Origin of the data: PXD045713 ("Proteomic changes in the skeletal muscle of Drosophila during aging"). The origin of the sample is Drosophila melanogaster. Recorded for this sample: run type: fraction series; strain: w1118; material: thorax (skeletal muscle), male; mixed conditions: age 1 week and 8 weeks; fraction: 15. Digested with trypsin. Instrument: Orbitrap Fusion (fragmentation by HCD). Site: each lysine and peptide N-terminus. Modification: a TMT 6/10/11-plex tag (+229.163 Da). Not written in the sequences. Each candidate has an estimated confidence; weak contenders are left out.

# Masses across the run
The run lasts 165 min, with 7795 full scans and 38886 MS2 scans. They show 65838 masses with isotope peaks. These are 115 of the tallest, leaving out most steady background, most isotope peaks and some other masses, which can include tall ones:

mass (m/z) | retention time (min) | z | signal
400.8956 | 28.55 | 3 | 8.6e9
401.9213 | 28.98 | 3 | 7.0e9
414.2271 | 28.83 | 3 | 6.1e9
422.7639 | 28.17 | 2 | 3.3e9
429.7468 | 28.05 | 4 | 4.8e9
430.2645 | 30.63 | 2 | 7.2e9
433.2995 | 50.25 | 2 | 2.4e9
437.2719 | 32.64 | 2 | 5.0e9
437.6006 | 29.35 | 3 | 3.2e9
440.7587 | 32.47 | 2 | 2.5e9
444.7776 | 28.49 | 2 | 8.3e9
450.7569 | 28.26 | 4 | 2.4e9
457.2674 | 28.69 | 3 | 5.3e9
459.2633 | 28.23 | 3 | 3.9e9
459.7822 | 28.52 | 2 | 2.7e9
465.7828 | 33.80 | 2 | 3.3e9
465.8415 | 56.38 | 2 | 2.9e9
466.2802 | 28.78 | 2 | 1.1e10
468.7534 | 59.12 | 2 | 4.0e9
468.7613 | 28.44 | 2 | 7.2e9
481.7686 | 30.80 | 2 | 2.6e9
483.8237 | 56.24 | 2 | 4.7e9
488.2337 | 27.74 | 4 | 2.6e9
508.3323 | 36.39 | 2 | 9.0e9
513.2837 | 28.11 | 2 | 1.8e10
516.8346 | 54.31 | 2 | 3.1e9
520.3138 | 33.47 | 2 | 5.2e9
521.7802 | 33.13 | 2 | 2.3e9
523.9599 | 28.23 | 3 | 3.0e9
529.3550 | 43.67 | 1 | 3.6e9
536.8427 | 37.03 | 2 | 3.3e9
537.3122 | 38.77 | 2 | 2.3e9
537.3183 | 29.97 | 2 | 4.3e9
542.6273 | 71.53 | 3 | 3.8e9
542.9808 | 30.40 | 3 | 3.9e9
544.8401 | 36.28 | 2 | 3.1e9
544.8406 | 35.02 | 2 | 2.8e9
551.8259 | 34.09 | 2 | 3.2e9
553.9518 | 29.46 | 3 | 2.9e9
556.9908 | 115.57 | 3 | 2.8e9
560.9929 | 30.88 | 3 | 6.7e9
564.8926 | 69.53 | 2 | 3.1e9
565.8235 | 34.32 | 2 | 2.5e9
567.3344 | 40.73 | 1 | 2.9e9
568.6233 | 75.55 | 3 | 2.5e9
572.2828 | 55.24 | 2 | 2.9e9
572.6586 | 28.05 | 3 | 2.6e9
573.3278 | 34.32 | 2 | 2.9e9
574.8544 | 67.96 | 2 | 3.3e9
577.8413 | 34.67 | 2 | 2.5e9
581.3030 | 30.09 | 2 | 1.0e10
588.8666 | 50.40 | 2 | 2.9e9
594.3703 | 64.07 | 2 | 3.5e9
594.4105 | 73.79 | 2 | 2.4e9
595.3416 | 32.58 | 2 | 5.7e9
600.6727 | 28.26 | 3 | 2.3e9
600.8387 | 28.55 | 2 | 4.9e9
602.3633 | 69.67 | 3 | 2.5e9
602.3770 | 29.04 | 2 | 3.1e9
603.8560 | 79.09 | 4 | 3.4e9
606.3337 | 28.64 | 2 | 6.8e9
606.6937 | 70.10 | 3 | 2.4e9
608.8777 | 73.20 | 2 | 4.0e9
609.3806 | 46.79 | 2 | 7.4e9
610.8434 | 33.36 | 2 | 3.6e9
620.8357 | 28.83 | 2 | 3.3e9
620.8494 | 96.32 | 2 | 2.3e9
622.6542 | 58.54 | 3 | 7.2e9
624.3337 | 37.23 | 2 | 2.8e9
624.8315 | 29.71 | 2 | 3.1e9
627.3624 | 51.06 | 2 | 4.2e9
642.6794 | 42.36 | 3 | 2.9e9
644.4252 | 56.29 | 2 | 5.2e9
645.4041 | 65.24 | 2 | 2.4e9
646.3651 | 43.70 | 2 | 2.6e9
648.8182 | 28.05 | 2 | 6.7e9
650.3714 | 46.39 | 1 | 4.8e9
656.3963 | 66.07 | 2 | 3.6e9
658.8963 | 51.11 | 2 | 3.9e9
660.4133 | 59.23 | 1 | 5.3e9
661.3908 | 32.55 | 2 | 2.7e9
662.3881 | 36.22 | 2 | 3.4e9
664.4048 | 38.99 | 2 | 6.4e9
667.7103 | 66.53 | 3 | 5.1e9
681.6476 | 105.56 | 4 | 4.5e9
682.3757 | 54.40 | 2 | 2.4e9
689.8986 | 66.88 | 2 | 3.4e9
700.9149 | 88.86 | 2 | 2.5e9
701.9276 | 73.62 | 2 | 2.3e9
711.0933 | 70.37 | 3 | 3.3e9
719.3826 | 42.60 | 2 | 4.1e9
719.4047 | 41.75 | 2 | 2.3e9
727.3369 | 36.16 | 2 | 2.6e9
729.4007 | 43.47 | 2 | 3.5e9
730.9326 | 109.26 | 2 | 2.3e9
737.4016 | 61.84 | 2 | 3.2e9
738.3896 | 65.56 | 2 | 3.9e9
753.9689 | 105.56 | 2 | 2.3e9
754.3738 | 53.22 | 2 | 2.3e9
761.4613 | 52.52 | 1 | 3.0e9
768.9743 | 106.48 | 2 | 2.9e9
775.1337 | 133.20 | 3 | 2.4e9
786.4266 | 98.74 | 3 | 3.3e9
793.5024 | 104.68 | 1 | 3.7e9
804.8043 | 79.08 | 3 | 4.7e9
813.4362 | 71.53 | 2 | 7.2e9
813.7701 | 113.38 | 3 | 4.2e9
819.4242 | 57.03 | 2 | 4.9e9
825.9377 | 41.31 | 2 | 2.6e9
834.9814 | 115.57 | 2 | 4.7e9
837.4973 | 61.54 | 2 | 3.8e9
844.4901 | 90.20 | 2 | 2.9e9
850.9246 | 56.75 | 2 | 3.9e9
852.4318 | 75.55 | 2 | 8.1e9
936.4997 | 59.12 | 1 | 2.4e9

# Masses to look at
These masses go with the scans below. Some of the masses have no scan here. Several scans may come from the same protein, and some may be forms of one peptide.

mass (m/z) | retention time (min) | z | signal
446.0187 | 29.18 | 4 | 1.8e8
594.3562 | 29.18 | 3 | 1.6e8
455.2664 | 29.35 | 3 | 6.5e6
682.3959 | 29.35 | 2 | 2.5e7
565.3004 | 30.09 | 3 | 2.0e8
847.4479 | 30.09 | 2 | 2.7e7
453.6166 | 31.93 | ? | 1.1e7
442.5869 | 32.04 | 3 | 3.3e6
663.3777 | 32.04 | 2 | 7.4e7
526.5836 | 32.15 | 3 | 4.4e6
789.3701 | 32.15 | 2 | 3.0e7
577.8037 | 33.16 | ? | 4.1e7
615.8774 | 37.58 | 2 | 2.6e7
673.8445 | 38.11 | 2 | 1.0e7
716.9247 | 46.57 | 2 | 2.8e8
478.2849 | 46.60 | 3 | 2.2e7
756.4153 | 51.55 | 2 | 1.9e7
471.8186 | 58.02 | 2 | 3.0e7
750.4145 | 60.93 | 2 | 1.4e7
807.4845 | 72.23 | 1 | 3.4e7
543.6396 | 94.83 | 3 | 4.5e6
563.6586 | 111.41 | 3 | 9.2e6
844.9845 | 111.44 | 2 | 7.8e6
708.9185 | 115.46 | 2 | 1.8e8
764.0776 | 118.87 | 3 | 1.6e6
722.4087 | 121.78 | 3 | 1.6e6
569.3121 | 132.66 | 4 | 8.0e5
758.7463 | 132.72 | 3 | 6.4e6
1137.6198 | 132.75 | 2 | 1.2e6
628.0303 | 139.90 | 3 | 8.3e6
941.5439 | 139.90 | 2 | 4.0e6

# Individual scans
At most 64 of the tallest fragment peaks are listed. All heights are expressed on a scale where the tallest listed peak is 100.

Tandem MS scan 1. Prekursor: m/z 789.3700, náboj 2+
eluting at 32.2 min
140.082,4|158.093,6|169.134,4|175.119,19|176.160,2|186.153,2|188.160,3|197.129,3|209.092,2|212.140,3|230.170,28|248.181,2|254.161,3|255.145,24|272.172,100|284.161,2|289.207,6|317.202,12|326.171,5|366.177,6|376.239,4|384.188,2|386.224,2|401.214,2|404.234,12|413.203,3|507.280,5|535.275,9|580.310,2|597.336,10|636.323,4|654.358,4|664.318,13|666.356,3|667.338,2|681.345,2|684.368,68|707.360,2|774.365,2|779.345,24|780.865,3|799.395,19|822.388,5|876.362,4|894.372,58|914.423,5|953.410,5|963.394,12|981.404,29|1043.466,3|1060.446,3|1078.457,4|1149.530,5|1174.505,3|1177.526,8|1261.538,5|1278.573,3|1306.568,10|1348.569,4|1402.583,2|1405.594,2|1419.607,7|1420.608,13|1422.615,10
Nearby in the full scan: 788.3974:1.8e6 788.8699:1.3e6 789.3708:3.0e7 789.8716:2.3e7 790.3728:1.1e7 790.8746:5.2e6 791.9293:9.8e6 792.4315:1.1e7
Matched peaks:
y(1) 175.119
y(2) 272.172
y(3) 401.214
y(5) 597.336
y(6) 684.368
y(7) 799.395
y(8) 914.423
y(9) 1043.466
y(10) 1174.505
y(11) 1261.538
b(1) 317.202
b(2) 404.234
b(3) 535.275
b(4) 664.318
b(5) 779.345
b(6) 894.372
b(7) 981.404
b(8) 1078.457
b(9) 1177.526
b(10) 1306.568
y(1)-NH3 158.093
y(2)-H2O 254.161
y(2)-NH3 255.145
y(3)-NH3 384.188
y(5)-NH3 580.310
y(6)-H2O 666.356
y(6)-NH3 667.338
b(2)-H2O 386.224
b(6)-H2O 876.362
b(7)-H2O 963.394
b(8)-H2O 1060.446
a(1) 289.207
a(2) 376.239
a(3) 507.280
a(4) 636.323
a(7) 953.410
a(9) 1149.530
a(10) 1278.573
int PV-CO 169.134
int PV 197.129
int SPV 284.161
int PVE 326.171
int SPVE 413.203
cleaved tag 230.170
Assignment: SSMEDDSPVEPR
How sure: 99%
From: Uncharacterized protein, isoform T (CG3950, M9PDW8)

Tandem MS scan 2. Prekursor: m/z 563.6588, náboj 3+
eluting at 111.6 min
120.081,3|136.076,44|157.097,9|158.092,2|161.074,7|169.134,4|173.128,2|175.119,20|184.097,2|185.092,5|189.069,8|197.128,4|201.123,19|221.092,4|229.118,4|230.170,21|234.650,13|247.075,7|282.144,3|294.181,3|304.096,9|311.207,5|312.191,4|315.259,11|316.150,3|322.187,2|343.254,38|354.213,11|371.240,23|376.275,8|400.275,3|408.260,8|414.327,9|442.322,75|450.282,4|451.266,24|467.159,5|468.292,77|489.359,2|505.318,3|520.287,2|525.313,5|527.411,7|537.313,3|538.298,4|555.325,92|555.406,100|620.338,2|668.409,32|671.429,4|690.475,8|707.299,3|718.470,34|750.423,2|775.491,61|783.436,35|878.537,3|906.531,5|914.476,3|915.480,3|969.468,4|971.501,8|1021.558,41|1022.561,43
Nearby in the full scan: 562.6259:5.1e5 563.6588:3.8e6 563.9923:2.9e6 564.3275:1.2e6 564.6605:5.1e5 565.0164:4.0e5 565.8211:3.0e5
Matched peaks:
y(1) 175.119
y(3) 371.240
y(4) 468.292
y(4)²⁺ 234.650
y(5) 555.325
y(6) 668.409
y(7) 783.436
y(8) 914.476
y(9) 971.501
b(1) 343.254
b(2) 442.322
b(3) 555.406
b(4) 718.470
b(5) 775.491
b(6) 906.531
b(7) 1021.558
y(1)-NH3 158.092
y(3)-NH3 354.213
y(4)-H2O 450.282
y(4)-NH3 451.266
y(5)-H2O 537.313
y(5)-NH3 538.298
a(1) 315.259
a(2) 414.327
a(3) 527.411
a(4) 690.475
a(6) 878.537
int SP-CO 157.097
int GM-CO 161.074
int PV-CO 169.134
int IS-CO 173.128
int SP 185.092
int GM 189.069
int PV 197.128
int IS 201.123
int YG 221.092
int DI 229.118
int MD 247.075
int SPP 282.144
int PPV 294.181
int GMD 304.096
int DIS 316.150
int YGMD 467.159
immonium Y 136.076
cleaved tag 230.170
y(8) isotope 915.480
b(7) isotope 1022.561
Assignment: LVLYGMDISPPVR
How sure: 99%
From: Glutathione S transferase E2 (GstE2, Q7JYZ9)

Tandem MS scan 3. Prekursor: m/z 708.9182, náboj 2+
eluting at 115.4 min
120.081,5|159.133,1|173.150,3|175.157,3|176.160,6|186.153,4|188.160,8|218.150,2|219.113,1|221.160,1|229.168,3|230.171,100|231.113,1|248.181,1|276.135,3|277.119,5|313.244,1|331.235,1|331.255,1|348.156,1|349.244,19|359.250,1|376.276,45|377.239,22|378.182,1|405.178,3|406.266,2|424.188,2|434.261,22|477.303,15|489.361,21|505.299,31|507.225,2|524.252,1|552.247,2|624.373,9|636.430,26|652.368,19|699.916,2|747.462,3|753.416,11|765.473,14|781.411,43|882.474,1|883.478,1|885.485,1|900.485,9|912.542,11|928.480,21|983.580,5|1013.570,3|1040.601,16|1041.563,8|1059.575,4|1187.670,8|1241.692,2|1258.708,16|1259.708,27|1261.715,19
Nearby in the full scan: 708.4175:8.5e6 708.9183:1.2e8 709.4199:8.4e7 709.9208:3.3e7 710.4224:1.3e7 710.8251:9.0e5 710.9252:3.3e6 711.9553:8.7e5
Matched peaks:
y(1) 376.276
y(2) 489.361
y(3) 636.430
y(4) 765.473
y(5) 912.542
y(6) 983.580
y(7) 1040.601
b(1) 377.239
b(2) 434.261
b(3) 505.299
b(4) 652.368
b(5) 781.411
b(6) 928.480
b(7) 1041.563
y(1)-NH3 359.250
y(4)-H2O 747.462
a(1) 349.244
a(2) 406.266
a(3) 477.303
a(4) 624.373
a(5) 753.416
a(6) 900.485
a(7) 1013.570
precursor-H2O²⁺ 699.916
int AF 219.113
int GAF 276.135
int FE 277.119
int AFE 348.156
int GAFE 405.178
int FEF 424.188
immonium F 120.081
cleaved tag 230.171
Assignment: FGAFEFLK
How sure: 99%
From: Citrate transport protein (sea, Q7KSQ0)

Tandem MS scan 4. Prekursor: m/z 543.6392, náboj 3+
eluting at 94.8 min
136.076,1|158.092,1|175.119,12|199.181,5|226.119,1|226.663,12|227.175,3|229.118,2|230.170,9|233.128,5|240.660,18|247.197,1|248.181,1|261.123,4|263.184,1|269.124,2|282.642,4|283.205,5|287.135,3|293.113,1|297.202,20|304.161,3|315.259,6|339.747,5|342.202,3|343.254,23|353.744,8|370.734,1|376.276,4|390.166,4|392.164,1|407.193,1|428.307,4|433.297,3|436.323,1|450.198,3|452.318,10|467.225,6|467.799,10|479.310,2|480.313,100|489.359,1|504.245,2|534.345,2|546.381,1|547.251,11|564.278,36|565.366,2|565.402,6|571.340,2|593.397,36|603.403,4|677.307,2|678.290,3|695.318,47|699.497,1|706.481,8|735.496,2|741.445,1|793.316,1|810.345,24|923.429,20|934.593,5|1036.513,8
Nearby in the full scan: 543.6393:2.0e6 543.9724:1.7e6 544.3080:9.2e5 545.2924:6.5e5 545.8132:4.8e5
Matched peaks:
y(1) 175.119
y(2) 304.161
y(3) 467.225
y(4) 564.278
y(4)²⁺ 282.642
y(5) 695.318
y(6) 810.345
y(7) 923.429
y(8) 1036.513
b(1) 343.254
b(2) 480.313
b(2)²⁺ 240.660
b(3) 593.397
b(3)²⁺ 297.202
b(4) 706.481
b(4)²⁺ 353.744
b(6) 934.593
b(6)²⁺ 467.799
y(1)-NH3 158.092
y(2)-NH3 287.135
y(3)-NH3 450.198
y(4)-NH3 547.251
y(5)-H2O 677.307
y(5)-NH3 678.290
y(6)-NH3 793.316
a(1) 315.259
a(2) 452.318
a(3) 565.402
int LL-CO 199.181
int LL 227.175
int LD 229.118
int PY-CO 233.128
int PY 261.123
int YE 293.113
int LLD 342.202
int PYE 390.166
int MPY 392.164
immonium Y 136.076
cleaved tag 230.170
Assignment: LHLLLDMPYER
How sure: 99%
From: Phagocyte signaling-impaired protein (psidin, Q9VDQ7)

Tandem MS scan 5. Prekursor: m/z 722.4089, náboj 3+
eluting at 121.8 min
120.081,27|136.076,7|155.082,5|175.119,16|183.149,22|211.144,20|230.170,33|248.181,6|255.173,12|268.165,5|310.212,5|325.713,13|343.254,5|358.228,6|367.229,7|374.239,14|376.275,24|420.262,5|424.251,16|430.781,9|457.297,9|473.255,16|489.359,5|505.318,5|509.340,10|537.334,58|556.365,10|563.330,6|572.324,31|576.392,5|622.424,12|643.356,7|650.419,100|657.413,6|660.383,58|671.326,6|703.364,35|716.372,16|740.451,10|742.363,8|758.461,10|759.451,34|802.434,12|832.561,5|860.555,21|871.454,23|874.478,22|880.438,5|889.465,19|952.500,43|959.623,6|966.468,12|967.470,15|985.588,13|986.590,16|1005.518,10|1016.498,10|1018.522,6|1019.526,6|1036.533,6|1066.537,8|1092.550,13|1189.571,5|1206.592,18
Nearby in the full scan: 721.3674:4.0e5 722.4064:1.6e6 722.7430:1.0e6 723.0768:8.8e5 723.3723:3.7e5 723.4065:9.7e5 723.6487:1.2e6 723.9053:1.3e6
Matched peaks:
y(1) 175.119
y(5) 563.330
y(6) 660.383
y(7) 759.451
y(8) 874.478
y(9) 1005.518
y(10) 1092.550
y(11) 1206.592
b(1) 367.229
b(2) 424.251
b(3) 537.334
b(4) 650.419
b(4)²⁺ 325.713
b(5)²⁺ 374.239
b(6) 860.555
b(6)²⁺ 430.781
b(7) 959.623
y(6)-NH3 643.356
y(11)-NH3 1189.571
a(3) 509.340
a(4) 622.424
a(6) 832.561
int PG 155.082
int IP-CO 183.149
int IP 211.144
int PGI 268.165
int PLV 310.212
immonium F 120.081
cleaved tag 230.170
Assignment: HGLIPLVNSMDVPGIFAR
How sure: 99%
From: Glutamyl-tRNA(Gln) amidotransferase subunit A, mitochondrial (GatA, Q9VE09)

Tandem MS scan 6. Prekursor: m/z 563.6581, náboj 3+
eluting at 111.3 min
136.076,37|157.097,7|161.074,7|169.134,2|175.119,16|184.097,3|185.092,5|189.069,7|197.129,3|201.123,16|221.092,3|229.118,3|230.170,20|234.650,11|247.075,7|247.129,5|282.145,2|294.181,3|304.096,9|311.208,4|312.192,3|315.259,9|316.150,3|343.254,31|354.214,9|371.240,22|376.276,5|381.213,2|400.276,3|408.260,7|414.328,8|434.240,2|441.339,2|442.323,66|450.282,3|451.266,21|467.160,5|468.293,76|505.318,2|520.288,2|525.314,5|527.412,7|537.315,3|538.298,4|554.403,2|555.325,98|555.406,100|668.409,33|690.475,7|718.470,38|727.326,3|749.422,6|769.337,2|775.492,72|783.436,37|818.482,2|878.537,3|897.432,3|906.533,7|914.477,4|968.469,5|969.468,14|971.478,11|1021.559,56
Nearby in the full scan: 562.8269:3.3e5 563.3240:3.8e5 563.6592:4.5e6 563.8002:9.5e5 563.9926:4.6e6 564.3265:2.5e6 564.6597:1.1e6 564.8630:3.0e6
The same precursor as scan 2 and at about the same time. Recurring here: that scan's y(1), y(3), y(4), y(4)²⁺, y(5), y(6), y(7) and y(8).
Matched peaks:
y(1) 175.119
y(3) 371.240
y(4) 468.293
y(4)²⁺ 234.650
y(5) 555.325
y(6) 668.409
y(7) 783.436
y(8) 914.477
b(1) 343.254
b(2) 442.323
b(3) 555.406
b(4) 718.470
b(5) 775.492
b(6) 906.533
b(7) 1021.559
y(3)-NH3 354.214
y(4)-H2O 450.282
y(4)-NH3 451.266
y(5)-H2O 537.315
y(5)-NH3 538.298
a(1) 315.259
a(2) 414.328
a(3) 527.412
a(4) 690.475
a(6) 878.537
int SP-CO 157.097
int GM-CO 161.074
int PV-CO 169.134
int SP 185.092
int GM 189.069
int PV 197.129
int IS 201.123
int YG 221.092
int DI 229.118
int MD 247.075
int SPP 282.145
int PPV 294.181
int GMD 304.096
int DIS 316.150
int SPPV 381.213
int YGMD 467.160
immonium Y 136.076
cleaved tag 230.170
Assignment: LVLYGMDISPPVR
How sure: 99%
From: Glutathione S transferase E2 (GstE2, Q7JYZ9)

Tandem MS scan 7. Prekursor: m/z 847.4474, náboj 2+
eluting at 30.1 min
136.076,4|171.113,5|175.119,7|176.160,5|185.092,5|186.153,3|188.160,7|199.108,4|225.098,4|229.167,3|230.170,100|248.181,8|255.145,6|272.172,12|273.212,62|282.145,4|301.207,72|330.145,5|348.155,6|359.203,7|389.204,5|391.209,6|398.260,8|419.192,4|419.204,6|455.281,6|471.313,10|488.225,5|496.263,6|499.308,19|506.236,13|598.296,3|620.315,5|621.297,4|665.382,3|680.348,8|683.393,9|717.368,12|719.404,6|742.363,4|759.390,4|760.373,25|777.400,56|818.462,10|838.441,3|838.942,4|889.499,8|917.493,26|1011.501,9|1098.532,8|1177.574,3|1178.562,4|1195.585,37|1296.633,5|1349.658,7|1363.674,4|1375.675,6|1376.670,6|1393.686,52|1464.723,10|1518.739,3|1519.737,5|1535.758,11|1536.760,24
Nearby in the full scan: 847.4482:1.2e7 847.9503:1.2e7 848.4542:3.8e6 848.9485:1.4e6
Matched peaks:
y(1) 175.119
y(2) 272.172
y(3) 359.203
y(4) 496.263
y(6) 680.348
y(7) 777.400
y(7)²⁺ 389.204
y(9) 1011.501
y(10) 1098.532
y(11) 1195.585
y(11)²⁺ 598.296
y(12) 1296.633
y(13) 1393.686
b(1) 301.207
b(2) 398.260
b(3) 499.308
b(5) 683.393
b(7) 917.493
y(2)-NH3 255.145
y(7)-H2O 759.390
y(7)-NH3 760.373
y(11)-H2O 1177.574
y(11)-NH3 1178.562
y(13)-H2O 1375.675
y(13)-NH3 1376.670
b(5)-H2O 665.382
a(1) 273.212
a(3) 471.313
a(7) 889.499
precursor-H2O²⁺ 838.441
int PT-CO 171.113
int PS 185.092
int PT 199.108
int SH 225.098
int PPS 282.145
int PSY-H2O 330.145
int PSY 348.155
int PSYA 419.192
int PPSH 419.204
int PPSHS 506.236
immonium Y 136.076
cleaved tag 230.170
precursor-H2O²⁺ isotope 838.942
Assignment: APTPSYAPPSHSPR
How sure: 99%
From: Uncharacterized protein, isoform T (CG3950, M9PDW8)

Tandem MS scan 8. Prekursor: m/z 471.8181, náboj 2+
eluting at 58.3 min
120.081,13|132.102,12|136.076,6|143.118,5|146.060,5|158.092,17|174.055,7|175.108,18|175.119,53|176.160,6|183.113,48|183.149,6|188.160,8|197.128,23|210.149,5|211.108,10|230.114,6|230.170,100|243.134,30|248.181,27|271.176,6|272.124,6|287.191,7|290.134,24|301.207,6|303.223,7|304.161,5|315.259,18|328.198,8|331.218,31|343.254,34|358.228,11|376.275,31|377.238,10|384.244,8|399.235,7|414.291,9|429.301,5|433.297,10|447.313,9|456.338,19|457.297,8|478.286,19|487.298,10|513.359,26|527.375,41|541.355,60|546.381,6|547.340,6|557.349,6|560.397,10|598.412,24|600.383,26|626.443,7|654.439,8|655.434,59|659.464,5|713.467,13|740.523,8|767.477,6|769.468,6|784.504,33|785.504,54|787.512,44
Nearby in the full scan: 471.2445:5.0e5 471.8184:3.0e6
Matched peaks:
y(1) 175.119
y(5) 487.298
y(6) 600.383
b(1) 343.254
b(2) 456.338
b(3) 527.375
b(4) 598.412
b(5) 655.434
y(1)-NH3 158.092
y(2)-NH3 271.176
y(3)-NH3 328.198
y(4)-NH3 399.235
a(1) 315.259
cleaved tag 230.170
Assignment: LLAAGLR
How sure: 90%
Runners-up: LLAAGIR, probability 10%
I/L variants: identical fragment masses.
From: Uncharacterized protein, isoform T (CG3950, M9PDW8)

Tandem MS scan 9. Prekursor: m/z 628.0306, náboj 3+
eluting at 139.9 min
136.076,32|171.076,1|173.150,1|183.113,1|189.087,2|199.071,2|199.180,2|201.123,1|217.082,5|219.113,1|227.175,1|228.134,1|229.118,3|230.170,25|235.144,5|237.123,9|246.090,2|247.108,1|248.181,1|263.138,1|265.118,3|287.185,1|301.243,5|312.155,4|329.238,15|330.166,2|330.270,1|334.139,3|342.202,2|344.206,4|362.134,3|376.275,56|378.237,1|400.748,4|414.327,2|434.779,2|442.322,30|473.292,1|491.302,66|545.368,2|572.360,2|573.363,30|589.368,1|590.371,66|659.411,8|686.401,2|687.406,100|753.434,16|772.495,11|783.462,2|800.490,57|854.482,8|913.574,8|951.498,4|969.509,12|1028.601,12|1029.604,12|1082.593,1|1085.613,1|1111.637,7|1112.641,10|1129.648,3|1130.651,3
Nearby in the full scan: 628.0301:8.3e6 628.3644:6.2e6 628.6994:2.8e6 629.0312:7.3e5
Matched peaks:
y(1) 376.275
y(2) 491.302
y(3) 590.371
y(4) 753.434
y(5) 854.482
y(6) 969.509
y(7) 1082.593
b(1) 329.238
b(2) 442.322
b(3) 573.363
b(4) 687.406
b(5) 800.490
b(6) 913.574
b(7) 1028.601
b(8) 1129.648
y(2)-H2O 473.292
y(3)-H2O 572.360
y(6)-H2O 951.498
b(5)-NH3 783.462
b(8)-H2O 1111.637
a(1) 301.243
a(2) 414.327
a(3) 545.368
a(4) 659.411
a(5) 772.495
int DT-CO 189.087
int DT-H2O 199.071
int LL-CO 199.180
int LD-CO 201.123
int DT 217.082
int LL 227.175
int NL 228.134
int LD 229.118
int YV-CO 235.144
int TY-CO 237.123
int MN 246.090
int TY-H2O 247.108
int YV 263.138
int TY 265.118
int LDT-H2O 312.155
int LDT 330.166
int LLD 342.202
immonium Y 136.076
cleaved tag 230.170
b(7) isotope 1029.604
b(8)-H2O isotope 1112.641
b(8) isotope 1130.651
Assignment: VLMNLLDTYVDK
How sure: 99%
From: Probable cytochrome P450 313a1 (Cyp313a1, Q9VFJ0)

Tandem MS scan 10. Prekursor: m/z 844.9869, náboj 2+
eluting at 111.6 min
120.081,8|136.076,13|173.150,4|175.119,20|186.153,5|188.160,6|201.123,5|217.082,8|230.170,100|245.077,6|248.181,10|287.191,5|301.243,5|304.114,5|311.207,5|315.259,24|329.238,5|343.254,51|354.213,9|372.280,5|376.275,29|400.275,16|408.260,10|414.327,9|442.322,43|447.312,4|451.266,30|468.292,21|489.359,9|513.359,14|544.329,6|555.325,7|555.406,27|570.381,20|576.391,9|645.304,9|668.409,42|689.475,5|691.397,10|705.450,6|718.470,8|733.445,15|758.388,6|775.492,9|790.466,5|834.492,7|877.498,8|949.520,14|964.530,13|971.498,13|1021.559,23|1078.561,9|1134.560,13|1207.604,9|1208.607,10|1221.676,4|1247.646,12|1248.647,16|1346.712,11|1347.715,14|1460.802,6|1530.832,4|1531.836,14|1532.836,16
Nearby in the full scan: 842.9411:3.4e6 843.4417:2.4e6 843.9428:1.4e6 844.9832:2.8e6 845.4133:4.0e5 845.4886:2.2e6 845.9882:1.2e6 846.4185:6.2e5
Same neutral mass as scan 2, in a different charge state and at about the same time. The peaks in common include scan 2's b(4), b(5), b(7), y(1), y(4), y(5), y(6) and y(9).
Matched peaks:
y(1) 175.119
y(4) 468.292
y(5) 555.325
y(6) 668.409
y(9) 971.498
y(10) 1134.560
y(11) 1247.646
y(12) 1346.712
b(1) 343.254
b(2) 442.322
b(3) 555.406
b(4) 718.470
b(5) 775.492
b(7) 1021.559
b(9) 1221.676
y(3)-NH3 354.213
y(4)-NH3 451.266
a(1) 315.259
a(2) 414.327
int IS 201.123
immonium Y 136.076
cleaved tag 230.170
y(11) isotope 1248.647
y(12) isotope 1347.715
Assignment: LVLYGMDISPPVR
How sure: 99%
From: Glutathione S transferase E2 (GstE2, Q7JYZ9)

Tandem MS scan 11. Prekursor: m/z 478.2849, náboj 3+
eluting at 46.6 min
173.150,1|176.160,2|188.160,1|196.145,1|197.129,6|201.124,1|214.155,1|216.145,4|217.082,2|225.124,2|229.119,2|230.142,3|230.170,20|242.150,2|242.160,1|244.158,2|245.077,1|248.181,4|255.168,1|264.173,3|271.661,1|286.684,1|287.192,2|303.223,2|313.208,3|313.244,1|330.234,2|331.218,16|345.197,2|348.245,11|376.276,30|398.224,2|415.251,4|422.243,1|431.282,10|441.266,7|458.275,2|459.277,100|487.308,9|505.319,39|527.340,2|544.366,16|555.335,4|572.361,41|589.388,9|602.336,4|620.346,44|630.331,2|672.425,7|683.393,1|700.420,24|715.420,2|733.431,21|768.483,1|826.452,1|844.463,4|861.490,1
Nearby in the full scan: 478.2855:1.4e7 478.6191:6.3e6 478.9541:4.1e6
Matched peaks:
y(1) 376.276
y(2) 505.319
y(3) 620.346
y(4) 733.431
y(5) 861.490
b(1) 331.218
b(2) 459.277
b(3) 572.361
b(4) 700.420
y(2)-H2O 487.308
y(2)-H2O²⁺ 244.158
y(3)-H2O 602.336
y(4)-H2O 715.420
y(5)-NH3 844.463
y(5)-H2O²⁺ 422.243
b(2)-H2O 441.266
b(3)-NH3 555.335
b(4)-NH3 683.393
a(1) 303.223
a(2) 431.282
a(3) 544.366
a(4) 672.425
int LD-CO 201.124
int QL-CO 214.155
int DE-CO 217.082
int LD 229.119
int QL 242.150
int DE 245.077
cleaved tag 230.170
Assignment: TQLQLDEK
How sure: 99%
From: Citrate transport protein (sea, Q7KSQ0)

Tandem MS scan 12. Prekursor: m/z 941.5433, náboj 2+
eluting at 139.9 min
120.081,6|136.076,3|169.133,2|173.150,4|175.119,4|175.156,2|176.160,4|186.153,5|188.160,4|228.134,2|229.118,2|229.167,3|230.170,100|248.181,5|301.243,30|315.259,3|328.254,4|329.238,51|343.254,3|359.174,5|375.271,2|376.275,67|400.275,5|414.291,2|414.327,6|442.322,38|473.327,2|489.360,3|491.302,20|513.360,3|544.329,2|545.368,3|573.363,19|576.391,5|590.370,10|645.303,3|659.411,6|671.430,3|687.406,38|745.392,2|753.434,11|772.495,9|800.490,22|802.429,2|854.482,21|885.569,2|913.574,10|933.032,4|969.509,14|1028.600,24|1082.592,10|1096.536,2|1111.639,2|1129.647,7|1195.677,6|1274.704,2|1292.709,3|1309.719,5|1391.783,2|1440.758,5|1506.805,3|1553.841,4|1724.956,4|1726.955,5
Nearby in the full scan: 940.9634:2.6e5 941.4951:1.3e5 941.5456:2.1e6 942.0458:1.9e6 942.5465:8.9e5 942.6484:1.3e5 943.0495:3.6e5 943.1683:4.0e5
The same neutral mass as scan 9, at another charge and at about the same time. Recurring here: that scan's b(8), y(1), y(2), y(3), y(4), y(5), y(6) and y(7).
Matched peaks:
y(1) 376.275
y(2) 491.302
y(3) 590.370
y(4) 753.434
y(5) 854.482
y(6) 969.509
y(7) 1082.592
y(8) 1195.677
y(9) 1309.719
y(10) 1440.758
y(11) 1553.841
b(1) 329.238
b(2) 442.322
b(3) 573.363
b(4) 687.406
b(5) 800.490
b(6) 913.574
b(7) 1028.600
b(8) 1129.647
b(9) 1292.709
b(10) 1391.783
b(11) 1506.805
b(8)-H2O 1111.639
b(9)-H2O 1274.704
a(1) 301.243
a(2) 414.327
a(3) 545.368
a(4) 659.411
a(5) 772.495
precursor-NH3²⁺ 933.032
int NL 228.134
int LD 229.118
int LMN 359.174
immonium Y 136.076
cleaved tag 230.170
Assignment: VLMNLLDTYVDK
How sure: 99%
From: Probable cytochrome P450 313a1 (Cyp313a1, Q9VFJ0)

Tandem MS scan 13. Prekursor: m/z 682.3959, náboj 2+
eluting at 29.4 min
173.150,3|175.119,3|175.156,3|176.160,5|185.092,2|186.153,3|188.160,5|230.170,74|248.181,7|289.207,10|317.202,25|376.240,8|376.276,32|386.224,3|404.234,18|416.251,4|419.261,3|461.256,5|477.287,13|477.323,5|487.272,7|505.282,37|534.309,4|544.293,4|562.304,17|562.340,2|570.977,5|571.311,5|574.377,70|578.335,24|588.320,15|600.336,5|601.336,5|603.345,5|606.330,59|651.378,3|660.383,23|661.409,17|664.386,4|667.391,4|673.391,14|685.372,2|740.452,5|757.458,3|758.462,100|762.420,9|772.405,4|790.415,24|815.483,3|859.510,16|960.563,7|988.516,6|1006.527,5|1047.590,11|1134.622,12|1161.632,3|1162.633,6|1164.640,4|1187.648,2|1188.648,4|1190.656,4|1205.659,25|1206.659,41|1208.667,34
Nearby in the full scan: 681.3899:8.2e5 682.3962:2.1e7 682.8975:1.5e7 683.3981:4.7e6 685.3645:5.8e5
Matched peaks:
y(1) 376.276
y(2) 477.323
y(3) 574.377
y(4) 661.409
y(5) 758.462
y(6) 859.510
y(7) 960.563
y(8) 1047.590
b(1) 317.202
b(2) 404.234
b(3) 505.282
b(4) 606.330
b(6) 790.415
b(8) 988.516
y(5)-H2O 740.452
b(2)-H2O 386.224
b(3)-H2O 487.272
b(4)-H2O 588.320
b(5)-H2O 685.372
b(6)-H2O 772.405
a(1) 289.207
a(2) 376.240
a(3) 477.287
a(4) 578.335
a(6) 762.420
precursor-H2O²⁺ 673.391
int PS 185.092
cleaved tag 230.170
Assignment: SSTTPSPTK
How sure: 99%
From: Uncharacterized protein, isoform T (CG3950, M9PDW8)

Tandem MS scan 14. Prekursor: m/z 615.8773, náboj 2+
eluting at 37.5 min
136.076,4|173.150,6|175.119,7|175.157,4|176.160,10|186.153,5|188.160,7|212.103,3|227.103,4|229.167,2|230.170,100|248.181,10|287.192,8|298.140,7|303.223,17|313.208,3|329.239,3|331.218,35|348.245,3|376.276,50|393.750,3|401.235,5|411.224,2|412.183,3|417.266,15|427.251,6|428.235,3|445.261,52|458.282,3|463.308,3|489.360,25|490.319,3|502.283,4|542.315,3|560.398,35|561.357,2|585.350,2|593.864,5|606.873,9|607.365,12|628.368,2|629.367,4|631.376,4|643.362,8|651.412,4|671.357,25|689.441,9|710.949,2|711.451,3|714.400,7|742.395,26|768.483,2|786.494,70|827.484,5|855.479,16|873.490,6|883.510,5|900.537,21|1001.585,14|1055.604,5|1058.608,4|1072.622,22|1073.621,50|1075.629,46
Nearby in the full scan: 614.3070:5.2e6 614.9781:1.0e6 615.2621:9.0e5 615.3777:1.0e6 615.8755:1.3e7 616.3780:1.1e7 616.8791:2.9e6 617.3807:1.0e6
Matched peaks:
y(1) 376.276
y(2) 489.360
y(3) 560.398
y(4) 689.441
y(5) 786.494
y(5)²⁺ 393.750
y(6) 900.537
b(1) 331.218
b(2) 445.261
b(3) 542.315
b(4) 671.357
b(5) 742.395
b(6) 855.479
y(5)-H2O 768.483
y(6)-NH3 883.510
b(2)-H2O 427.251
b(2)-NH3 428.235
a(1) 303.223
a(2) 417.266
a(4) 643.362
a(5) 714.400
a(6) 827.484
precursor-H2O²⁺ 606.873
precursor-NH3²⁺ 607.365
int NP 212.103
int PE 227.103
int PEA 298.140
int PEAL 411.224
int NPEA 412.183
cleaved tag 230.170
Assignment: TNPEALK
How sure: 99%
From: Fatty acyl-CoA reductase (CG32919, Q9VG87)

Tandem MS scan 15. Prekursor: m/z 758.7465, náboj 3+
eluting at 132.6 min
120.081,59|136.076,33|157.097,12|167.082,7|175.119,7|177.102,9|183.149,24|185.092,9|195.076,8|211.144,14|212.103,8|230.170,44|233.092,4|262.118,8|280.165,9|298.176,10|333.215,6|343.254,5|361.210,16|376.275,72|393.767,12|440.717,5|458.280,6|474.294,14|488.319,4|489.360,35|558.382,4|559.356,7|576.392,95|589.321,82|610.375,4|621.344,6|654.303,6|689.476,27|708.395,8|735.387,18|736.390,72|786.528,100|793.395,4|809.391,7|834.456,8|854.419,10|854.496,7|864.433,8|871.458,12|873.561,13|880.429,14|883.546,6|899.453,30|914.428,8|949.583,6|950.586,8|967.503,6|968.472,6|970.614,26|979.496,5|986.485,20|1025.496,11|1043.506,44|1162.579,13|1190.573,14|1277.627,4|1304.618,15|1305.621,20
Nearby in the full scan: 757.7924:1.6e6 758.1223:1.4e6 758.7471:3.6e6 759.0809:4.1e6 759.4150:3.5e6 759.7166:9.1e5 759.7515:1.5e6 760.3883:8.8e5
Matched peaks:
y(1) 376.275
y(2) 489.360
y(3) 576.392
y(4) 689.476
y(5) 786.528
y(5)²⁺ 393.767
y(6) 873.561
y(7) 970.614
b(1) 361.210
b(2) 474.294
b(3) 589.321
b(4) 736.390
b(5) 899.453
b(6) 986.485
b(7) 1043.506
b(8) 1190.573
b(9) 1304.618
y(3)-H2O 558.382
y(13)-H2O²⁺ 834.456
b(6)-H2O 968.472
b(7)-H2O 1025.496
a(1) 333.215
a(4) 708.395
a(5) 871.458
a(8) 1162.579
int PS-CO 157.097
int PS-H2O 167.082
int PL-CO 183.149
int PS 185.092
int PL 211.144
int NP 212.103
int FN 262.118
int SPL-H2O 280.165
int SPL 298.176
immonium F 120.081
immonium Y 136.076
cleaved tag 230.170
b(9) isotope 1305.621
Assignment: MLDFYSGFNPSPLSIK
How sure: 99%
From: [Pyruvate dehydrogenase (acetyl-transferring)] kinase, mitochondrial (Pdk, P91622)

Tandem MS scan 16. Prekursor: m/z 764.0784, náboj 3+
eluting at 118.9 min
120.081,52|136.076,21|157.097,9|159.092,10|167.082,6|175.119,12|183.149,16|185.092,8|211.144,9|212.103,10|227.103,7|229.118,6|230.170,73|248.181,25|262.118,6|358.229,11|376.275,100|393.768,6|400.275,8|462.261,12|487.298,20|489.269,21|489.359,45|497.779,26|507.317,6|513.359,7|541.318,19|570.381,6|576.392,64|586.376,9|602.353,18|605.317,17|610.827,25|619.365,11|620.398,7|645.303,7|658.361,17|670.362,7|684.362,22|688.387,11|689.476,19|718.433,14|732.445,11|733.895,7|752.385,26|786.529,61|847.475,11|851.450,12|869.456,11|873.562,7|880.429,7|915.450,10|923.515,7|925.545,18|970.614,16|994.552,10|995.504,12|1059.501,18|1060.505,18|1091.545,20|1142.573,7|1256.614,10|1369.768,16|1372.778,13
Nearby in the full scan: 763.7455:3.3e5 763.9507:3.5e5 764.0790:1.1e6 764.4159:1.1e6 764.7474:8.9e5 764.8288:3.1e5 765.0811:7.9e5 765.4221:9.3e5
Compared with scan 15, the neutral mass is about 16.00 Da heavier. Recurring here: scan 15's y(1), y(2), y(3), y(4), y(5), y(5)²⁺, y(6) and y(7). Shifted by that mass: scan 15's b(3) to 605.317, b(4) to 752.385, b(5) to 915.450, b(7) to 1059.501.
Matched peaks:
y(1) 376.275
y(2) 489.359
y(3) 576.392
y(4) 689.476
y(5) 786.529
y(5)²⁺ 393.768
y(6) 873.562
y(7) 970.614
y(11)²⁺ 688.387
b(3) 605.317
b(4) 752.385
b(5) 915.450
b(7) 1059.501
b(3)-CH4SO 541.318
b(5)-CH4SO 851.450
b(7)-CH4SO 995.504
b(8)-CH4SO 1142.573
b(9)-CH4SO 1256.614
int PS-CO 157.097
int PS-H2O 167.082
int PL-CO 183.149
int PS 185.092
int PL 211.144
int NP 212.103
int LD 229.118
int FN 262.118
immonium F 120.081
immonium Y 136.076
cleaved tag 230.170
b(7) isotope 1060.505
Assignment: M[+15.9949]LDFYSGFNPSPLSIK
How sure: 99%
From: [Pyruvate dehydrogenase (acetyl-transferring)] kinase, mitochondrial (Pdk, P91622)
Probably mixed in: FIEVEEDVGALQNELK [z=3] - b(3) 619.365, b(4) 718.433, y(4) 732.445, b(5) 847.475, b(7) 1091.545

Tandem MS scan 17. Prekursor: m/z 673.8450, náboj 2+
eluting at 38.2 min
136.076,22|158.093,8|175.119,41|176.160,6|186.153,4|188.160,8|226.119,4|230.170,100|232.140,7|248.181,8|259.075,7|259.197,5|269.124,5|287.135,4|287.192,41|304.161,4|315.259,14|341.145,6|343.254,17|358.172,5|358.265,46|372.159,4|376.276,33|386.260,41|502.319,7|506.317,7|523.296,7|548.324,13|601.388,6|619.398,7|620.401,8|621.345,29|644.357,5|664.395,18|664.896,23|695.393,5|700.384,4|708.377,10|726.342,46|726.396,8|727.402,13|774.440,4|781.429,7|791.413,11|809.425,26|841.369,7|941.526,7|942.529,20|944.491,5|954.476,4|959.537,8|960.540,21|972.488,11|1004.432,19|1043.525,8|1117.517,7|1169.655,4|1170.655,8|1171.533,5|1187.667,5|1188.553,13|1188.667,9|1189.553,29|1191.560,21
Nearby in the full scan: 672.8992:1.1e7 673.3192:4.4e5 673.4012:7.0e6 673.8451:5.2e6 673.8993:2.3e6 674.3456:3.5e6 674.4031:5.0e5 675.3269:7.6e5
Matched peaks:
y(1) 175.119
y(2) 304.161
y(6) 726.342
y(7) 841.369
y(8) 1004.432
b(1) 343.254
b(2) 506.317
b(3) 621.345
b(4) 708.377
b(5) 809.425
b(6) 972.488
b(7) 1043.525
y(1)-NH3 158.093
y(2)-NH3 287.135
y(3)-NH3 358.172
b(5)-H2O 791.413
b(6)-H2O 954.476
a(1) 315.259
a(5) 781.429
a(6) 944.491
immonium Y 136.076
cleaved tag 230.170
Assignment: LYDSTYAER
How sure: 99%
From: Venom dipeptidyl peptidase 4 (Dpp10, X2J9P4)

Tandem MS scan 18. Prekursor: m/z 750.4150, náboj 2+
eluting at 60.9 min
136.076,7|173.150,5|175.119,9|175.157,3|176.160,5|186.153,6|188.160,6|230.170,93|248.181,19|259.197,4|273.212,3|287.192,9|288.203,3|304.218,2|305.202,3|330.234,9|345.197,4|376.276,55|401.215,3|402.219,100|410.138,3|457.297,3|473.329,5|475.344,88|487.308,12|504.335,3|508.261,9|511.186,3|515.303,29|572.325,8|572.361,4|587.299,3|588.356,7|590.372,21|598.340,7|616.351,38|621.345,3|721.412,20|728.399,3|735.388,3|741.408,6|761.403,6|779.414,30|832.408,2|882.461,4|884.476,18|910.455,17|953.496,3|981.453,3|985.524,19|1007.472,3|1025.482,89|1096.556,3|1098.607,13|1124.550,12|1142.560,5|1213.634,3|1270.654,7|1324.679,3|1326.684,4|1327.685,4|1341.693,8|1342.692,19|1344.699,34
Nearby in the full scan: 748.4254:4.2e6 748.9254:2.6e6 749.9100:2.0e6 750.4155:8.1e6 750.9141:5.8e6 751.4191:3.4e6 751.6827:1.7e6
Matched peaks:
y(1) 376.276
y(2) 475.344
y(3) 590.372
y(4) 721.412
y(5) 884.476
y(6) 985.524
y(7) 1098.607
y(8) 1213.634
b(1) 287.192
b(2) 402.219
b(3) 515.303
b(4) 616.351
b(5) 779.414
b(6) 910.455
b(7) 1025.482
b(8) 1124.550
y(3)-H2O 572.361
b(4)-H2O 598.340
b(5)-H2O 761.403
b(7)-H2O 1007.472
a(1) 259.197
a(3) 487.308
a(4) 588.356
a(6) 882.461
a(8) 1096.556
precursor-H2O²⁺ 741.408
int YMD 410.138
int TYMD 511.186
immonium Y 136.076
cleaved tag 230.170
Assignment: GDITYMDVK
How sure: 99%
From: Probable cytochrome P450 313a1 (Cyp313a1, Q9VFJ0)

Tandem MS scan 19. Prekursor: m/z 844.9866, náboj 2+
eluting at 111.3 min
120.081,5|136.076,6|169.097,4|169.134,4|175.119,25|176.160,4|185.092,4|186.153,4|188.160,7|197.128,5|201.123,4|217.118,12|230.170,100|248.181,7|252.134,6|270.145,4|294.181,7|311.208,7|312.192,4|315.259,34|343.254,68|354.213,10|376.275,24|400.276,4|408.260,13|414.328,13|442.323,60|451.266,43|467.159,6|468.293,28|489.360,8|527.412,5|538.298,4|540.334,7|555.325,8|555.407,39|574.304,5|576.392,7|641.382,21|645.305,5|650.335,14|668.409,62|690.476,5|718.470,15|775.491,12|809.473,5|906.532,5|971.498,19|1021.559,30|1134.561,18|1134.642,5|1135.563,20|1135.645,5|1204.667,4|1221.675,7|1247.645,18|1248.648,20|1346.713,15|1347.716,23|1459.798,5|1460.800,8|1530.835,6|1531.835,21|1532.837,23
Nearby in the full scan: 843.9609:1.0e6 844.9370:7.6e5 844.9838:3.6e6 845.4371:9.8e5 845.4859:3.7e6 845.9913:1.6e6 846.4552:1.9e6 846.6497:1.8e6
Same precursor as scan 10 and at about the same time. The peaks in common include scan 10's y(1), y(4), y(5), y(6), y(9), y(10), y(11) and y(12).
Matched peaks:
y(1) 175.119
y(4) 468.293
y(5) 555.325
y(6) 668.409
y(9) 971.498
y(10) 1134.561
y(11) 1247.645
y(12) 1346.713
b(1) 343.254
b(2) 442.323
b(3) 555.407
b(4) 718.470
b(5) 775.491
b(6) 906.532
b(7) 1021.559
b(8) 1134.642
b(9) 1221.675
y(3)-NH3 354.213
y(4)-NH3 451.266
y(5)-NH3 538.298
a(1) 315.259
a(2) 414.328
a(3) 527.412
a(4) 690.476
int PV-CO 169.134
int SP 185.092
int PV 197.128
int IS 201.123
int PPV 294.181
int YGMD 467.159
immonium Y 136.076
cleaved tag 230.170
y(10) isotope 1135.563
b(8) isotope 1135.645
y(11) isotope 1248.648
y(12) isotope 1347.716
Assignment: LVLYGMDISPPVR
How sure: 99%
From: Glutathione S transferase E2 (GstE2, Q7JYZ9)

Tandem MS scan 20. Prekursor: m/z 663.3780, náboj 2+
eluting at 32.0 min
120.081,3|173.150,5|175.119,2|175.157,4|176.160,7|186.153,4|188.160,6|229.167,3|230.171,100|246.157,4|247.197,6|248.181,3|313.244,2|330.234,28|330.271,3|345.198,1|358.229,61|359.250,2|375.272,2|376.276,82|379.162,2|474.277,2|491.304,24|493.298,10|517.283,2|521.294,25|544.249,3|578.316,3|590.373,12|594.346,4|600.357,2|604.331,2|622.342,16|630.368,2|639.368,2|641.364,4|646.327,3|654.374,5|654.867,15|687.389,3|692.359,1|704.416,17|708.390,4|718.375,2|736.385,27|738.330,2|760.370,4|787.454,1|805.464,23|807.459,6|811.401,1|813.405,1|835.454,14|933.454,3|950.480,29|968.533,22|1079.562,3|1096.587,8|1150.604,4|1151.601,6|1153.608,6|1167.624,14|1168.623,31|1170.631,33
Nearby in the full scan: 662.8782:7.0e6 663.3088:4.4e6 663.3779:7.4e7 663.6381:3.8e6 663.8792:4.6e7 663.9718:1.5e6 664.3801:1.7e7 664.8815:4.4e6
Matched peaks:
y(1) 376.276
y(2) 491.304
y(3) 590.373
y(4) 704.416
y(5) 805.464
y(6) 968.533
b(1) 358.229
b(2) 521.294
b(3) 622.342
b(4) 736.385
b(5) 835.454
b(6) 950.480
y(1)-NH3 359.250
y(2)-NH3 474.277
y(4)-NH3 687.389
y(5)-H2O 787.454
b(3)-H2O 604.331
b(4)-H2O 718.375
b(6)-NH3 933.454
a(1) 330.234
a(2) 493.298
a(3) 594.346
a(4) 708.390
a(5) 807.459
precursor-H2O²⁺ 654.374
precursor-NH3²⁺ 654.867
int YTN 379.162
cleaved tag 230.171
Assignment: QYTNVDK
How sure: 99%
From: Ubiquitin thioesterase Otu1 (Yod1, Q9VRJ9)

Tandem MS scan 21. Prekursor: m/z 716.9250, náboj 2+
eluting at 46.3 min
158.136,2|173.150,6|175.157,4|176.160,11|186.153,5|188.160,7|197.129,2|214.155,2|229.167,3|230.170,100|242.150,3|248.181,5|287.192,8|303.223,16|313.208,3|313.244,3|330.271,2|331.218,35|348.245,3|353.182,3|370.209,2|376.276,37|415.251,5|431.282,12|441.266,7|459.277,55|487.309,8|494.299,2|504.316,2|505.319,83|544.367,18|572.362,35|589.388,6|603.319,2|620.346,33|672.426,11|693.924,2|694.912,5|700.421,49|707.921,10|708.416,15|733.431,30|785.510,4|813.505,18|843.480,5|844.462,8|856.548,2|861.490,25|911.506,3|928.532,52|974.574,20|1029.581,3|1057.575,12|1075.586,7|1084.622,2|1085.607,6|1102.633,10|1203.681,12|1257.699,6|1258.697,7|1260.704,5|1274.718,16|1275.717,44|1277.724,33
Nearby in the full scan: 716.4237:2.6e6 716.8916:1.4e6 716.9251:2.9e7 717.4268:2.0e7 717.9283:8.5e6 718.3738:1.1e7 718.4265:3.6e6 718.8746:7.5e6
Same neutral mass as scan 11, in a different charge state and at about the same time. Recurring here: scan 11's b(2), b(3), b(4), y(1), y(2), y(3), y(4) and y(5).
Matched peaks:
y(1) 376.276
y(2) 505.319
y(3) 620.346
y(4) 733.431
y(5) 861.490
y(6) 974.574
y(7) 1102.633
b(1) 331.218
b(2) 459.277
b(3) 572.362
b(4) 700.421
b(5) 813.505
b(6) 928.532
b(7) 1057.575
y(2)-H2O 487.309
y(3)-NH3 603.319
y(5)-H2O 843.480
y(5)-NH3 844.462
y(7)-H2O 1084.622
y(7)-NH3 1085.607
b(2)-H2O 441.266
b(6)-NH3 911.506
a(1) 303.223
a(2) 431.282
a(3) 544.367
a(4) 672.426
a(5) 785.510
a(7) 1029.581
precursor-H2O²⁺ 707.921
precursor-NH3²⁺ 708.416
int QL-CO 214.155
int QL 242.150
int QLQ 370.209
cleaved tag 230.170
Assignment: TQLQLDEK
How sure: 99%
From: Citrate transport protein (sea, Q7KSQ0)

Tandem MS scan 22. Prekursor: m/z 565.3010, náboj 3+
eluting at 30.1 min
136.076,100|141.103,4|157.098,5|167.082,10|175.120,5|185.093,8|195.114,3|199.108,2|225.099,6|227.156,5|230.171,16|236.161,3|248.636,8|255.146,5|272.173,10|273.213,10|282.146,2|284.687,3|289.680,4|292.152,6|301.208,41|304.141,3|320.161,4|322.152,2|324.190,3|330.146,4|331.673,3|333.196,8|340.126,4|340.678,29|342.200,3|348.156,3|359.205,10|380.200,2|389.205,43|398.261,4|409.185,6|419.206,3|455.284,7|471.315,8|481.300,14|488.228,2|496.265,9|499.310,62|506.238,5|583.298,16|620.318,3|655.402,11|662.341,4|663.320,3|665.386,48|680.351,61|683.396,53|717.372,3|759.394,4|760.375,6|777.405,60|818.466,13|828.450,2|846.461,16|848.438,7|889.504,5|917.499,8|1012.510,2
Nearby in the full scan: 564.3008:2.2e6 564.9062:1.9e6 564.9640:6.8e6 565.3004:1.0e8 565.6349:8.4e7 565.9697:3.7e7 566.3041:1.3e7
The same neutral mass as scan 7, at another charge and at about the same time. The peaks in common include that scan's b(7), y(1), y(2), y(3), y(4), y(6), y(7) and y(7)²⁺.
Matched peaks:
y(1) 175.120
y(2) 272.173
y(3) 359.205
y(4) 496.265
y(4)²⁺ 248.636
y(5) 583.298
y(5)²⁺ 292.152
y(6) 680.351
y(6)²⁺ 340.678
y(7) 777.405
y(7)²⁺ 389.205
y(8) 848.438
b(1) 301.208
b(2) 398.261
b(3) 499.310
b(5) 683.396
b(6) 846.461
b(7) 917.499
y(2)-NH3 255.146
y(6)-H2O 662.341
y(6)-NH3 663.320
y(6)-H2O²⁺ 331.673
y(7)-H2O 759.394
y(7)-NH3 760.375
y(7)-H2O²⁺ 380.200
b(3)-H2O 481.300
b(5)-H2O 665.386
b(6)-H2O 828.450
a(1) 273.213
a(3) 471.315
a(5) 655.402
a(6) 818.466
a(7) 889.504
int PS-CO 157.098
int PS-H2O 167.082
int PS 185.093
int PP 195.114
int PT 199.108
int SH 225.099
int PPS 282.146
int PSH-H2O 304.141
int PSH 322.152
int PSY-H2O 330.146
int PSY 348.156
int PSHS 409.185
int PPSH 419.206
int PPSHS 506.238
immonium Y 136.076
cleaved tag 230.171
Assignment: APTPSYAPPSHSPR
How sure: 99%
From: Uncharacterized protein, isoform T (CG3950, M9PDW8)

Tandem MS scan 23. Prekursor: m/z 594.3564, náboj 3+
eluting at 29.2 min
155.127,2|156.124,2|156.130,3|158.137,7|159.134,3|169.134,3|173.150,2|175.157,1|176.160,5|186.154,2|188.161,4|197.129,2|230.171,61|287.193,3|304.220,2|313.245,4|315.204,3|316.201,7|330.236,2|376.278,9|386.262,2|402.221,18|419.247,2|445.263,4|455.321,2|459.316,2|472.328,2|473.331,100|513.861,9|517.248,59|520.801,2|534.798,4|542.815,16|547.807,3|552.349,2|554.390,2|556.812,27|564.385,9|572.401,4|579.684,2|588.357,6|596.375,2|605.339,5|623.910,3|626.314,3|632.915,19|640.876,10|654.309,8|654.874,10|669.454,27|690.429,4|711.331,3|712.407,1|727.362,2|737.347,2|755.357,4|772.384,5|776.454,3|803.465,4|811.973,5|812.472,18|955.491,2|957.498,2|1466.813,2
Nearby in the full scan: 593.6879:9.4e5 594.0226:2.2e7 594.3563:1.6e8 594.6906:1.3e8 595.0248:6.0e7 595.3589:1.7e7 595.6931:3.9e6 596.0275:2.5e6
Matched peaks:
y(1) 376.278
y(2) 473.331
y(3) 572.401
y(4) 669.454
y(5)²⁺ 513.861
y(6)²⁺ 564.385
y(7)²⁺ 632.915
y(8)²⁺ 690.429
b(1) 287.193
b(2) 402.221
b(3) 517.248
b(4) 654.309
b(5) 755.357
b(6)²⁺ 556.812
b(7)²⁺ 605.339
b(8)²⁺ 654.874
y(2)-H2O 455.321
y(3)-H2O 554.390
y(7)-H2O²⁺ 623.910
b(5)-H2O 737.347
b(6)-H2O²⁺ 547.807
a(4) 626.314
a(5) 727.362
precursor-H2O³⁺ 588.357
int PV-CO 169.134
int PV 197.129
int TK 459.316
int HTK 596.375
cleaved tag 230.171
Assignment: GDDHTKPVPK
How sure: 99%
From: Citrate transport protein (sea, Q7KSQ0)

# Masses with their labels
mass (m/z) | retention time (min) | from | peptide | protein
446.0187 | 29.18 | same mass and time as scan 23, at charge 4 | GDDHTKPVPK | sea
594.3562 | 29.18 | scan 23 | GDDHTKPVPK | sea
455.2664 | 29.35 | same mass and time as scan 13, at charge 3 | SSTTPSPTK | Uncharacterized protein, isoform T (M9PDW8)
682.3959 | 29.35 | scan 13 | SSTTPSPTK | Uncharacterized protein, isoform T (M9PDW8)
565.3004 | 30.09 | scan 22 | APTPSYAPPSHSPR | Uncharacterized protein, isoform T (M9PDW8)
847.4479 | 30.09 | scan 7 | APTPSYAPPSHSPR | Uncharacterized protein, isoform T (M9PDW8)
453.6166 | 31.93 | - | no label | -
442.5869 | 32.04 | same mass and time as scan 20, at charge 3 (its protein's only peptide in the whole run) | QYTNVDK | Yod1 (rests on one peptide)
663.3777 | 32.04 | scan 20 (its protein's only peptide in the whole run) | QYTNVDK | Yod1 (rests on one peptide)
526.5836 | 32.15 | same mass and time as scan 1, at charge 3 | SSMEDDSPVEPR | Uncharacterized protein, isoform T (M9PDW8)
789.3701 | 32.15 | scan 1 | SSMEDDSPVEPR | Uncharacterized protein, isoform T (M9PDW8)
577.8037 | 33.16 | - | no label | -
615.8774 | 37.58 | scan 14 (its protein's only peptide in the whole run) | TNPEALK | Fatty acyl-CoA reductase (Q9VG87) (rests on one peptide)
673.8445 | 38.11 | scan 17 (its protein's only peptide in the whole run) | LYDSTYAER | Dpp10 (rests on one peptide)
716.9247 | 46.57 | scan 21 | TQLQLDEK | sea
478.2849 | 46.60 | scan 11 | TQLQLDEK | sea
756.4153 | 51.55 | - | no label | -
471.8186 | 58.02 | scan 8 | LLAAGLR | Uncharacterized protein, isoform T (M9PDW8)
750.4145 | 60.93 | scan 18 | GDITYMDVK | Cyp313a1
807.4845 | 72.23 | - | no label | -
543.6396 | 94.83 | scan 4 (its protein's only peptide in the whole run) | LHLLLDMPYER | psidin (rests on one peptide)
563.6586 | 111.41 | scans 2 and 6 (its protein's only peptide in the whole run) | LVLYGMDISPPVR | GstE2 (rests on one peptide)
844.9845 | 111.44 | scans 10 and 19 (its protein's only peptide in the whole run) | LVLYGMDISPPVR | GstE2 (rests on one peptide)
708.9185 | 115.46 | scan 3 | FGAFEFLK | sea
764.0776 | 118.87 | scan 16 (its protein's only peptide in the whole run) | M[+15.9949]LDFYSGFNPSPLSIK | Pdk (rests on one peptide)
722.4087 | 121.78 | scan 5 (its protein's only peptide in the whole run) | HGLIPLVNSMDVPGIFAR | GatA (rests on one peptide)
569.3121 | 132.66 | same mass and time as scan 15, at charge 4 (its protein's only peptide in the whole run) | MLDFYSGFNPSPLSIK | Pdk (rests on one peptide)
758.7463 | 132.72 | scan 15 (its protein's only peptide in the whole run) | MLDFYSGFNPSPLSIK | Pdk (rests on one peptide)
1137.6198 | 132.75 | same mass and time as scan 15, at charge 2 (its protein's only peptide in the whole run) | MLDFYSGFNPSPLSIK | Pdk (rests on one peptide)
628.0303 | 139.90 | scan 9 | VLMNLLDTYVDK | Cyp313a1
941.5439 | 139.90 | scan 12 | VLMNLLDTYVDK | Cyp313a1

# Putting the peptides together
- Scans 1, 7, 8, 13 and 22: 4 peptides of Uncharacterized protein, isoform T (CG3950, M9PDW8). These scans cover residues 487-500, 2308-2316, 2549-2560 and 3388-3394 of its 5182 residues.
- Scans 3, 11, 21 and 23: 3 peptides of Citrate transport protein (sea, Q7KSQ0). These scans cover residues 59-66, 110-117 and 219-228 of its 317 residues.
- Scans 9, 12 and 18: 2 peptides of Probable cytochrome P450 313a1 (Cyp313a1, Q9VFJ0). These scans cover residues 152-163 and 280-288 of its 492 residues.